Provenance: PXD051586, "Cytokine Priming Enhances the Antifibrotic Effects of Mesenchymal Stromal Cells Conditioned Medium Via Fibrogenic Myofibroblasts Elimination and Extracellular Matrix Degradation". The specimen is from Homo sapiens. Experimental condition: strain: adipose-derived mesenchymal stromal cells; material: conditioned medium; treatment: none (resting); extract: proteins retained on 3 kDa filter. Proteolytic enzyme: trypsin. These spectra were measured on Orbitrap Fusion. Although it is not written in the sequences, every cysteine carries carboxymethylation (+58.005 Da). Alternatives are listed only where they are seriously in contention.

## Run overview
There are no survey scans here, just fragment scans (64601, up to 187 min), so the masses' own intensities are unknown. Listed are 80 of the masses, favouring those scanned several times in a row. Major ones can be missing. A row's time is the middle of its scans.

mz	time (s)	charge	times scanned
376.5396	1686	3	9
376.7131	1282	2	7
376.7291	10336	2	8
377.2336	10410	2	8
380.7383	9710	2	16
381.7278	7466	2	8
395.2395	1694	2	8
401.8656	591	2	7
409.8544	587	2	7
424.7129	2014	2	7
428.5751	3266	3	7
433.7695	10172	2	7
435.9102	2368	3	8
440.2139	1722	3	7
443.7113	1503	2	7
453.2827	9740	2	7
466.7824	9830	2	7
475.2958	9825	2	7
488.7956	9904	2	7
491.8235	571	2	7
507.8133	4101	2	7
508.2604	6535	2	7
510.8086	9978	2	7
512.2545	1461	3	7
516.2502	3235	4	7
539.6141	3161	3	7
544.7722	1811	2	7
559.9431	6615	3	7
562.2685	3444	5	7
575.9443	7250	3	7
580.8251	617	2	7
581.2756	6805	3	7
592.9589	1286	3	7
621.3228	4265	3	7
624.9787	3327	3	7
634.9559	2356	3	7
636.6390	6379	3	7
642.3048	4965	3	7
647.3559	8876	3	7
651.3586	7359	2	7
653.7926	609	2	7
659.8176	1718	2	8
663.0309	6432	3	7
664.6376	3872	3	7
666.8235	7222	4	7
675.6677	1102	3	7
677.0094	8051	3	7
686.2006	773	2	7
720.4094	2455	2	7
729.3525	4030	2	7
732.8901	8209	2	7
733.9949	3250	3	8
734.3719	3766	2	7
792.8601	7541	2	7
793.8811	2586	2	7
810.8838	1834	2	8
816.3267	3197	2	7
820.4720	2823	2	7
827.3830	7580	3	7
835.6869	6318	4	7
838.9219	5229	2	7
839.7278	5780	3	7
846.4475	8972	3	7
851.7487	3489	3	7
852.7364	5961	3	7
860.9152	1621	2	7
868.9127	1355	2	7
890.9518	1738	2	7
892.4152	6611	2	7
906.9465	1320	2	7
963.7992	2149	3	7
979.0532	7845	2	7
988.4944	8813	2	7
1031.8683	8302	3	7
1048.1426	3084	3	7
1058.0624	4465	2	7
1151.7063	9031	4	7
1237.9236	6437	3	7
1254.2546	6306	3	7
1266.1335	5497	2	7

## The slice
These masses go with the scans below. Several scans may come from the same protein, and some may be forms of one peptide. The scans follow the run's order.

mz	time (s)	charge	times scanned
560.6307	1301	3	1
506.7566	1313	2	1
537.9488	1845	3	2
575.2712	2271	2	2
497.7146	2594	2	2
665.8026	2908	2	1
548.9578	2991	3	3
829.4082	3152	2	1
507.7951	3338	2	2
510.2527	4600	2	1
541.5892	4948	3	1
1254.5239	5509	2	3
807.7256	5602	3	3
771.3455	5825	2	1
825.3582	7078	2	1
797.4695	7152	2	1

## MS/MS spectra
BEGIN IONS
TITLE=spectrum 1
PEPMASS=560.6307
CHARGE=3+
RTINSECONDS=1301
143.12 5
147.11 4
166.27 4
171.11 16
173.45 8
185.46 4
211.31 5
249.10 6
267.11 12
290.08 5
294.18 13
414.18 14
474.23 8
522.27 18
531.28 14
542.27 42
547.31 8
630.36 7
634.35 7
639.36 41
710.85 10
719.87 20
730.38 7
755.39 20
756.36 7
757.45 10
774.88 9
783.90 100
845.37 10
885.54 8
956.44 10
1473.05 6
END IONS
Fragment matches:
143.12  a2
147.11  y1
171.11  b2
290.08  GAC internal
547.31  y5
630.36  y12-H2O^2
639.36  y12^2
719.87  y13^2
755.39  y14^2
757.45  y7
783.90  y15^2
885.54  y8
Proposed peptide: IGACPSAHKPLLGTEK (0.99)

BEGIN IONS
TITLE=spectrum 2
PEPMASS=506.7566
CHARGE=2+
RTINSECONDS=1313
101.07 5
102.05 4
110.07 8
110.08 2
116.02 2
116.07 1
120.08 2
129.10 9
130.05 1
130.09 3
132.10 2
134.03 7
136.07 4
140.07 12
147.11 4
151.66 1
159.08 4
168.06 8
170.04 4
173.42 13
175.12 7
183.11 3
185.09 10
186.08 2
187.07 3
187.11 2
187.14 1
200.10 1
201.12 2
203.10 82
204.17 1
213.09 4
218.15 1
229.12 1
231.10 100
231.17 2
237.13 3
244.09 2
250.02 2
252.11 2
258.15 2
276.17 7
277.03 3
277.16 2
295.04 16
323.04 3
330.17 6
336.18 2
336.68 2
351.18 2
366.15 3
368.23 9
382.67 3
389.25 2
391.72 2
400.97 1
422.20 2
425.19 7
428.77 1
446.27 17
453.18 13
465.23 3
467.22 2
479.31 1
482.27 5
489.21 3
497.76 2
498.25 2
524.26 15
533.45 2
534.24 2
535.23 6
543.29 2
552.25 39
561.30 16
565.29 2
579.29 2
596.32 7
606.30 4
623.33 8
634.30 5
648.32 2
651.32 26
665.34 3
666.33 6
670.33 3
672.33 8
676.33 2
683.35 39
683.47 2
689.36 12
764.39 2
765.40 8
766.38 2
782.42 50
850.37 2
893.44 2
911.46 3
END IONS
Fragment matches:
102.05  immonium E
110.07  immonium H
132.10  y1
187.11  VS internal
201.12  EV-CO internal
203.10  a2
213.09  b2-H2O
229.12  EV internal
231.10  b2
231.17  y2
237.13  HV internal
252.11  NH internal
330.17  b3
351.18  NHV internal
366.15  NNH internal
368.23  y3
382.67  b7-H2O^2
391.72  y7^2
453.18  SNNH internal
482.27  y4
497.76  precursor-H2O^2
498.25  precursor-NH3^2
579.29  y5-NH3
596.32  y5
665.34  y6-H2O
666.33  y6-NH3
683.35  y6
765.40  y7-NH3
782.42  y7
893.44  y8-H2O
911.46  y8
Proposed peptide: TEVSNNHVL (0.99)

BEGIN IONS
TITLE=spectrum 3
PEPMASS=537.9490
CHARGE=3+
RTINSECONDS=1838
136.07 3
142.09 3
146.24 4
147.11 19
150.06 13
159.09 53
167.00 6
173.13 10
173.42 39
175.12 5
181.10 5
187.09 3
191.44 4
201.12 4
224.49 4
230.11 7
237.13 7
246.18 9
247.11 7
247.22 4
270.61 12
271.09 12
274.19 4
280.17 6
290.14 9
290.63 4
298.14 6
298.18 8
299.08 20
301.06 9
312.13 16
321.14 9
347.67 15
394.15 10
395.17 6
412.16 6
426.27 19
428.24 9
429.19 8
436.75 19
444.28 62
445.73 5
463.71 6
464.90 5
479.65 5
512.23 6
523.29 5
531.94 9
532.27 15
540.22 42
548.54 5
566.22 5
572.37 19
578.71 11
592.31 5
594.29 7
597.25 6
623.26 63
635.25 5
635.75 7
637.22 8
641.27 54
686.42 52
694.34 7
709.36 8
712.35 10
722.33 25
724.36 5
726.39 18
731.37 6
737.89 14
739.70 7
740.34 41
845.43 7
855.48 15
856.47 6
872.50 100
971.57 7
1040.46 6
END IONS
Fragment matches:
147.11  y1
159.09  immonium W
173.13  TV-CO internal
201.12  TV internal
230.11  QT internal
246.18  y2
270.61  b4^2
271.09  a2
280.17  PTV-H2O internal
298.18  PTV internal
299.08  b2
312.13  b5-H2O^2
321.14  b5^2
394.15  b3-H2O
412.16  b3
426.27  y4-H2O
428.24  y7-NH3^2
436.75  y7^2
444.28  y4
463.71  b7^2
531.94  precursor-H2O^3
532.27  precursor-NH3^3
540.22  b4
572.37  y5
623.26  b5-H2O
641.27  b5
686.42  y6
712.35  a6
722.33  b6-H2O
724.36  b12-H2O^2
737.89  y12^2
740.34  b6
872.50  y7
971.57  y8
1040.46  b8
Proposed peptide: HCLQTVWNKPTVK (0.99)

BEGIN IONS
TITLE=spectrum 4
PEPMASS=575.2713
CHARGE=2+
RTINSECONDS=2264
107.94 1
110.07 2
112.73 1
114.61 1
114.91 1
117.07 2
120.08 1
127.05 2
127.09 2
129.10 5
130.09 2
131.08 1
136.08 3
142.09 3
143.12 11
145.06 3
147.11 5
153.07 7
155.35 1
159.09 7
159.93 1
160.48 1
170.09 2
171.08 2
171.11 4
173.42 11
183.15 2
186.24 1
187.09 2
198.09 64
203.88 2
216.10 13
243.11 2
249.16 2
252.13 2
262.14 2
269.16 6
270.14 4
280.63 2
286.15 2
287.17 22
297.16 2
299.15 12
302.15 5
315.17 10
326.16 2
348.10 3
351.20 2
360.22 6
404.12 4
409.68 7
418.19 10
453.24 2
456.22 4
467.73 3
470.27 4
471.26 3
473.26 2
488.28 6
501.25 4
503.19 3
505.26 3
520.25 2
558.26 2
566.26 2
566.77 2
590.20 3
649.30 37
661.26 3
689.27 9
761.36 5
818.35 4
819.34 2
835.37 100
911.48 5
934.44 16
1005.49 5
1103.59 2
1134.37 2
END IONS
Fragment matches:
117.07  a2
127.05  b2-H2O
129.10  y1-H2O
130.09  y1-NH3
143.12  AV-CO internal
145.06  b2
147.11  y1
159.09  immonium W
171.11  AV internal
198.09  b3-H2O
216.10  b3
243.11  QN internal
287.17  a4
297.16  b4-H2O
315.17  b4
348.10  WC internal
360.22  y3
404.12  CQN internal
409.68  y6-NH3^2
418.19  y6^2
467.73  y7^2
470.27  y4-H2O
471.26  y4-NH3
488.28  y4
501.25  b5
503.19  CQNV internal
566.26  precursor-H2O^2
590.20  WCQN internal
649.30  y5
818.35  y6-NH3
835.37  y6
934.44  y7
1005.49  y8
Proposed peptide: GSAVWCQNVK (0.99)

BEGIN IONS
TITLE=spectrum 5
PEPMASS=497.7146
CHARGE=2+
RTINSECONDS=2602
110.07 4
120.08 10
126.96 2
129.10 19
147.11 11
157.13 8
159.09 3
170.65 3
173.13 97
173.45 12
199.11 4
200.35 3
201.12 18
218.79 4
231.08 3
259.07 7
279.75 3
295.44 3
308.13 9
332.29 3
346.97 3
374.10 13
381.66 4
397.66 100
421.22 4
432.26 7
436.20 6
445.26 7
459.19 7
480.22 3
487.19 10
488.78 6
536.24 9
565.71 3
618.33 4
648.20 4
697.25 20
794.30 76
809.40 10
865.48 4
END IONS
Fragment matches:
129.10  y1-H2O
147.11  y1
173.13  a2
201.12  b2
231.08  PC-CO internal
259.07  PC internal
308.13  y2
374.10  PCD internal
397.66  y6^2
421.22  y3
459.19  b4
487.19  LPCD internal
536.24  y4
648.20  PCDIC internal
697.25  y5
794.30  y6
Proposed peptide: SLPCDICK (0.99)

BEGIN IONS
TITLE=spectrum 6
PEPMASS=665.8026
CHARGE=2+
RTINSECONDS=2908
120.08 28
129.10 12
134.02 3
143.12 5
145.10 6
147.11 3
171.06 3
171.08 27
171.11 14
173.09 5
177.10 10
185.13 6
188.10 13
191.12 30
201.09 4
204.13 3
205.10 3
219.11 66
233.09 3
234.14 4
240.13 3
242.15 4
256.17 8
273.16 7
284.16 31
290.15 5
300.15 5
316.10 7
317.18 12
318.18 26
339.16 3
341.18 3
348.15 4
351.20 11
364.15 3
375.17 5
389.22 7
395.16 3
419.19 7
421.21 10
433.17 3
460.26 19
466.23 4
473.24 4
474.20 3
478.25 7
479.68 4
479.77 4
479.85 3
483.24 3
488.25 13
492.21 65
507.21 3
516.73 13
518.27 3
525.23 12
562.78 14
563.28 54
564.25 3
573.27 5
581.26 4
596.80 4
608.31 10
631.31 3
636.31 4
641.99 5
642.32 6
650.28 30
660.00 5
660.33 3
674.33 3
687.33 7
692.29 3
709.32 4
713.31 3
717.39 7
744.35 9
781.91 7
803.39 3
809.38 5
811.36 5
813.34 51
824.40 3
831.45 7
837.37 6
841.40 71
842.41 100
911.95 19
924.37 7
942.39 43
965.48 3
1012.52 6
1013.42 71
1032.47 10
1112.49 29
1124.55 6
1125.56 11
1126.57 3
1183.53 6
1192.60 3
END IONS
Fragment matches:
120.08  immonium F
129.10  y1-H2O
147.11  y1
191.12  a2
219.11  b2
234.14  y2
242.15  AVA internal
300.15  VAE internal
318.18  b3
364.15  AEY internal
389.22  b4
395.16  y3
419.19  YSAP internal
474.20  y4-H2O
492.21  y4
507.21  y9^2
518.27  b5
650.28  y6
813.34  y7
924.37  y8-H2O
942.39  y8
1013.42  y9
1112.49  y10
1183.53  y11
Proposed peptide: FAVAEYSAPCSK (0.99)

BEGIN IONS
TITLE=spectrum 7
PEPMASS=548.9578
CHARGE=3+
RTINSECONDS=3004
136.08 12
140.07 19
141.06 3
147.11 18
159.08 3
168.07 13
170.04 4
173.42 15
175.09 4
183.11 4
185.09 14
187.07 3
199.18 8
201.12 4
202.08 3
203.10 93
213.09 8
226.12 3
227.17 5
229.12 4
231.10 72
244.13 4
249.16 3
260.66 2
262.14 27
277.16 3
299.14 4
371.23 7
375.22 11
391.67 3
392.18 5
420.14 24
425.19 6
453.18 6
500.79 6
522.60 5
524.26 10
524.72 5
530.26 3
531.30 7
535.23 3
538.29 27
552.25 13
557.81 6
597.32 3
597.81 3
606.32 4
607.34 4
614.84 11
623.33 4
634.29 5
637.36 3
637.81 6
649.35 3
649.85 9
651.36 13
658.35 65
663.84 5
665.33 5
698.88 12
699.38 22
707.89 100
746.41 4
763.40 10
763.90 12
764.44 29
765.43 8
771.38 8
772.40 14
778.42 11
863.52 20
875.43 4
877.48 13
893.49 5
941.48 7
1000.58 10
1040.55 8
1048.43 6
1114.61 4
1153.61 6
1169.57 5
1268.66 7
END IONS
Compared with scan 2, this peptide measures about 632.35 Da heavier. Recurring here: that scan's b2. Moved by the same mass, divided by the ion's charge: that scan's y1 to 764.44 (y6 here), y2 to 863.52 (y7 here), y3 to 1000.58 (y8 here), y4 to 1114.61 (y9 here), y7^2 to 707.89 (y12^2 here).
Fragment matches:
136.08  immonium Y
147.11  y1
199.18  LI-CO internal
201.12  EV-CO internal
202.08  SN internal
203.10  a2
213.09  b2-H2O
227.17  LI internal
229.12  EV internal
231.10  b2
244.13  y2-H2O
249.16  IY-CO internal
262.14  y2
277.16  IY internal
375.22  y3
391.67  b7^2
392.18  YLD internal
453.18  SNNH internal
500.79  y8^2
538.29  y4
557.81  y9^2
606.32  y10-NH3^2
614.84  y10^2
649.35  y11-H2O^2
649.85  y11-NH3^2
658.35  y11^2
698.88  y12-H2O^2
699.38  y12-NH3^2
707.89  y12^2
763.40  y13-H2O^2
763.90  y13-NH3^2
764.44  y6
772.40  y13^2
863.52  y7
1000.58  y8
1114.61  y9
Proposed peptide: TEVSNNHVLIYLDK (0.99)

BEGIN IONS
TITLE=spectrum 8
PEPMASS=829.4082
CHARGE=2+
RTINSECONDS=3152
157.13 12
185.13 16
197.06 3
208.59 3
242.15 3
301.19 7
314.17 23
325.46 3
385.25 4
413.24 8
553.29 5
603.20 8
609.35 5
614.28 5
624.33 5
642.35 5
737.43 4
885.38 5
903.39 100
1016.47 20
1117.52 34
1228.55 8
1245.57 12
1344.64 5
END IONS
Fragment matches:
157.13  a2
185.13  b2
301.19  y3
314.17  b3
385.25  a4
413.24  b4
603.20  PQTCD internal
614.28  y11-H2O^2
624.33  b6-H2O
642.35  b6
737.43  b7-H2O
885.38  y8-H2O
903.39  y8
1016.47  y9
1117.52  y10
1228.55  y11-NH3
1245.57  y11
1344.64  y12
Proposed peptide: ALEVQTLPQTCDGPK (0.99)

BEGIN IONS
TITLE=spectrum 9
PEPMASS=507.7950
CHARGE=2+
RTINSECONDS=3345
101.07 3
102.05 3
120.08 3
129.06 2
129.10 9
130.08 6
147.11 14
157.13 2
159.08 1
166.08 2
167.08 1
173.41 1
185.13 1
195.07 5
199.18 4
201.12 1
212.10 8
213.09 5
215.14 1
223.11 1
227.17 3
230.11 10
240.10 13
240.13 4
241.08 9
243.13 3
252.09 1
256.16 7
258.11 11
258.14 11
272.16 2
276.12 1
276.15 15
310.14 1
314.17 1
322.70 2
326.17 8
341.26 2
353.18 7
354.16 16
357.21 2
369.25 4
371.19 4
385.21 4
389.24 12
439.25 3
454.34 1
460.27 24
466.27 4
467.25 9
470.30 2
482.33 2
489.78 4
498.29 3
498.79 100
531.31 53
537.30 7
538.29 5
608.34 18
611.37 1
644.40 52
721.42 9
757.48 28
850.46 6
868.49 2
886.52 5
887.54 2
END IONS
Fragment matches:
101.07  a1
102.05  immonium E
129.10  y1-H2O
130.08  y1-NH3
147.11  y1
157.13  LA-CO internal
185.13  LA internal
199.18  IL-CO internal
215.14  EI-CO internal
227.17  IL internal
230.11  a2
240.10  b2-H2O
241.08  b2-NH3
243.13  EI internal
256.16  LAA internal
258.11  b2
258.14  y2-H2O
276.15  y2
314.17  ALE internal
322.70  y6^2
353.18  b3-H2O
354.16  b3-NH3
369.25  ILAA internal
371.19  b3
385.21  AALE internal
389.24  y3
460.27  y4
466.27  b4-H2O
467.25  b4-NH3
498.79  precursor-H2O^2
531.31  y5
537.30  b5-H2O
538.29  b5-NH3
608.34  b6-H2O
644.40  y6
721.42  b7-H2O
757.48  y7
850.46  b8-H2O
886.52  y8
Proposed peptide: QEILAALEK (0.99)

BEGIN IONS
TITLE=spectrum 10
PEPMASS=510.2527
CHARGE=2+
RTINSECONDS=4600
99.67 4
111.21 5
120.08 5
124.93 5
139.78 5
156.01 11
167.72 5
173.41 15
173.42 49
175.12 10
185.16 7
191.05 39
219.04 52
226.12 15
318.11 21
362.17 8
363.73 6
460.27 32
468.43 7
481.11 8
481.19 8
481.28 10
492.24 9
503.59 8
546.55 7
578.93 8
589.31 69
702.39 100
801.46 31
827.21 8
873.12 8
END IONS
Fragment matches:
175.12  y1
191.05  a2
219.04  b2
318.11  b3
460.27  y3
589.31  y4
702.39  y5
801.46  y6
Proposed peptide: GCVLEWVR (0.99)

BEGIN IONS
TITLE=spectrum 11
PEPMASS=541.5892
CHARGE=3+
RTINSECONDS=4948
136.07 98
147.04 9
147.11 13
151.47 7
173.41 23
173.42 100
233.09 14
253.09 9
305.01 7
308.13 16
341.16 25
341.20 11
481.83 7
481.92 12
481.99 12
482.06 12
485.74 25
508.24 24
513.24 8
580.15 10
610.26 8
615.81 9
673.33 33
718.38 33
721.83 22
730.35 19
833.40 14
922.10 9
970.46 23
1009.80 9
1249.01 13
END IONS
Fragment matches:
136.07  immonium Y
147.11  y1
253.09  HD internal
308.13  y2
485.74  y8^2
508.24  y4
513.24  DFLH internal
615.81  y10^2
673.33  y11^2
718.38  y6
721.83  y12-NH3^2
730.35  y12^2
833.40  y7
970.46  y8
Proposed peptide: YNDFLHDPLSLCK (0.99)

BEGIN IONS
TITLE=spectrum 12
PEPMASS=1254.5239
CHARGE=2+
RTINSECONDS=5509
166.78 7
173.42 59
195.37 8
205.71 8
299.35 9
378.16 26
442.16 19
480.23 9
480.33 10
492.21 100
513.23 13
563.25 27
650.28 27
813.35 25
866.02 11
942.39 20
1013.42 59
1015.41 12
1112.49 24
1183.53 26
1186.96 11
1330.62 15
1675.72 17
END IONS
Relative to scan 6, the neutral mass is about 1177.44 Da heavier. The peaks in common include that scan's y4, y6, y7, y8, y9, y10 and y11.
Fragment matches:
378.16  b3
442.16  YDY internal
492.21  y4
563.25  y5
650.28  y6
813.35  y7
942.39  y8
1013.42  y9
1112.49  y10
1183.53  y11
1330.62  y12
1675.72  y15
Proposed peptide: VYDYYETDEFAVAEYSAPCSK (0.99)

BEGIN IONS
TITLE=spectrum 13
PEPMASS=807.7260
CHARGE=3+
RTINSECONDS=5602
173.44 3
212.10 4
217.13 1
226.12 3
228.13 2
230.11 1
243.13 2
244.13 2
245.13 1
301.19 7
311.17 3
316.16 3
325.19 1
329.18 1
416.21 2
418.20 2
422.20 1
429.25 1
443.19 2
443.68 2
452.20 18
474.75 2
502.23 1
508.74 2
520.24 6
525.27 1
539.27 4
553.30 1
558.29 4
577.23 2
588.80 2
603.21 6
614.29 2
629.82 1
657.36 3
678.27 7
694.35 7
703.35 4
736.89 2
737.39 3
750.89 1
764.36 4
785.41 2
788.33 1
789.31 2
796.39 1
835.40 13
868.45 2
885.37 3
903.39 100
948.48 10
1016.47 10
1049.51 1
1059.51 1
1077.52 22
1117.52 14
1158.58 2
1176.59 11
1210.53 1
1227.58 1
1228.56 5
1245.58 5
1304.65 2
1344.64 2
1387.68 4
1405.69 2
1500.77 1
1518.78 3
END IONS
Compared with scan 8, the neutral mass is about 763.35 Da heavier. Recurring here: scan 8's y3, y8, y9, y10, y11 and y12. Moved by the same mass: scan 8's b2 to 948.48 (b8 here), b3 to 1077.52 (b9 here), b4 to 1176.59 (b10 here), b6 to 1405.69 (b12 here).
Fragment matches:
212.10  QT-H2O internal
217.13  FP-CO internal
226.12  b2-H2O
228.13  VQ internal
230.11  QT internal
243.13  LE internal
244.13  b2
245.13  FP internal
301.19  y3
311.17  VQT-H2O internal
316.16  PFA internal
329.18  VQT internal
416.21  y4
418.20  b7^2
429.25  PFAL internal
443.19  y8-H2O^2
443.68  y8-NH3^2
452.20  y8^2
474.75  b8^2
502.23  b4-H2O
508.74  y9^2
520.24  b4
539.27  b9^2
558.29  PFALE internal
577.23  y5
588.80  b10^2
603.21  PQTCD internal
614.29  y11-H2O^2
657.36  PFALEV internal
678.27  y6
694.35  b12-H2O^2
703.35  b12^2
750.89  b13-H2O^2
764.36  b6
788.33  y7-H2O
789.31  y7-NH3
835.40  b7
885.37  y8-H2O
903.39  y8
948.48  b8
1016.47  y9
1059.51  b9-H2O
1077.52  b9
1117.52  y10
1158.58  b10-H2O
1176.59  b10
1227.58  y11-H2O
1228.56  y11-NH3
1245.58  y11
1304.65  b11
1344.64  y12
1387.68  b12-H2O
1405.69  b12
1500.77  b13-H2O
1518.78  b13
Proposed peptide: KDEFPFALEVQTLPQTCDGPK (0.99)

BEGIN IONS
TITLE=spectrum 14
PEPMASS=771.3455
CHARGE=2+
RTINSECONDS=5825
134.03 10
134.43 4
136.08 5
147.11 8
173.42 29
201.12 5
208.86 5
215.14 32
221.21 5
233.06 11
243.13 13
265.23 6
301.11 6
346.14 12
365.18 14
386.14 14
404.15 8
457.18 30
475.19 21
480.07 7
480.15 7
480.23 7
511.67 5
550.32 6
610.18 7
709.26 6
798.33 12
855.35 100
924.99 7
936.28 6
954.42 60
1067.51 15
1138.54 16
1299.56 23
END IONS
Fragment matches:
147.11  y1
215.14  a2
233.06  CA internal
243.13  b2
346.14  ICA internal
386.14  b3-H2O
404.15  b3
457.18  b4-H2O
475.19  b4
798.33  y6
855.35  y7
954.42  y8
1067.51  y9
1138.54  y10
1299.56  y11
Proposed peptide: EICALVGFCDEVK (0.99)

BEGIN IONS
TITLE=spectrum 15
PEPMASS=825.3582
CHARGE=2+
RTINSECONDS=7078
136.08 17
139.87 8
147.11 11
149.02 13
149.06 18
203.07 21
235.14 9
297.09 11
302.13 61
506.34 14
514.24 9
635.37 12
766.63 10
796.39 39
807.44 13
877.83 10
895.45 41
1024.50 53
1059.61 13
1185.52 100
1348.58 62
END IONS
Fragment matches:
136.08  immonium Y
147.11  y1
203.07  b2
302.13  b3
506.34  y4
635.37  y5
796.39  y6
895.45  y7
1024.50  y8
1185.52  y9
1348.58  y10
Proposed peptide: SDVYCEVCEFLVK (0.99)

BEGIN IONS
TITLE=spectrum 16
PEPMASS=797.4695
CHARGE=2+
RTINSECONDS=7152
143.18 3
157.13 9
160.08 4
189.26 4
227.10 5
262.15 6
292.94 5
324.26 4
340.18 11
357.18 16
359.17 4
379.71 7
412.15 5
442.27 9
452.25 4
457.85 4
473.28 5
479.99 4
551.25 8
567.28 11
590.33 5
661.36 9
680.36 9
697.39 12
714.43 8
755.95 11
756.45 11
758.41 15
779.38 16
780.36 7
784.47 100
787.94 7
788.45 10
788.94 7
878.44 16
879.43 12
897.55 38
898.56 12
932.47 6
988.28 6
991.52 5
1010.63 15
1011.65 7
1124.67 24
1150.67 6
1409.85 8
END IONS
Fragment matches:
157.13  a2
357.18  b4
452.25  b5-H2O
473.28  y4
567.28  b6-NH3
680.36  b7-NH3
697.39  b7
784.47  y7
788.45  precursor-H2O^2
897.55  y8
1010.63  y9
1124.67  y10
Proposed peptide: AIDGLNLLPTLLQGR (0.90)

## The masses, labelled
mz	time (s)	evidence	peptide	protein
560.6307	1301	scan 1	IGACPSAHKPLLGTEK	PSAP
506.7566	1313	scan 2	TEVSNNHVL	A2M of Bos taurus, a contaminant
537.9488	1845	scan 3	HCLQTVWNKPTVK	PSAP
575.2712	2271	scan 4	GSAVWCQNVK	PSAP
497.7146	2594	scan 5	SLPCDICK	PSAP
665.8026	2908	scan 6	FAVAEYSAPCSK	A2M of Bos taurus, a contaminant
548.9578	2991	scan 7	TEVSNNHVLIYLDK	A2M of Bos taurus, a contaminant
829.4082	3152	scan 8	ALEVQTLPQTCDGPK	A2M of Bos taurus, a contaminant
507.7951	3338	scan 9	QEILAALEK	PSAP
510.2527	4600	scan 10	GCVLEWVR	PLBD2
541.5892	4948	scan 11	YNDFLHDPLSLCK	PLBD2
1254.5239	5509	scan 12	VYDYYETDEFAVAEYSAPCSK	A2M of Bos taurus, a contaminant
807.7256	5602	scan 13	KDEFPFALEVQTLPQTCDGPK	A2M of Bos taurus, a contaminant
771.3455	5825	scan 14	EICALVGFCDEVK	PSAP
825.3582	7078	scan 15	SDVYCEVCEFLVK	PSAP
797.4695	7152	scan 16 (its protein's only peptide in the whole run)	AIDGLNLLPTLLQGR	GALNS (rests on one peptide)

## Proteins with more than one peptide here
- Scans 1, 3, 4, 5, 9, 14 and 15: 7 peptides of Prosaposin (PSAP, P07602). These scans cover residues 28-37, 47-67, 263-275, 311-323, 430-438 and 479-494 of its 524 residues.
- Scans 2, 6, 7, 8, 12 and 13: 6 peptides of Alpha-2-macroglobulin (A2M, Q7SIH1, Bos taurus), a common contaminant. These scans cover residues 1373-1393, 1444-1457 and 1485-1505 of its 1510 residues.
- Scans 10 and 11: 2 peptides of Putative phospholipase B-like 2 (PLBD2, Q8NHP8). These scans cover residues 341-348 and 481-493 of its 589 residues.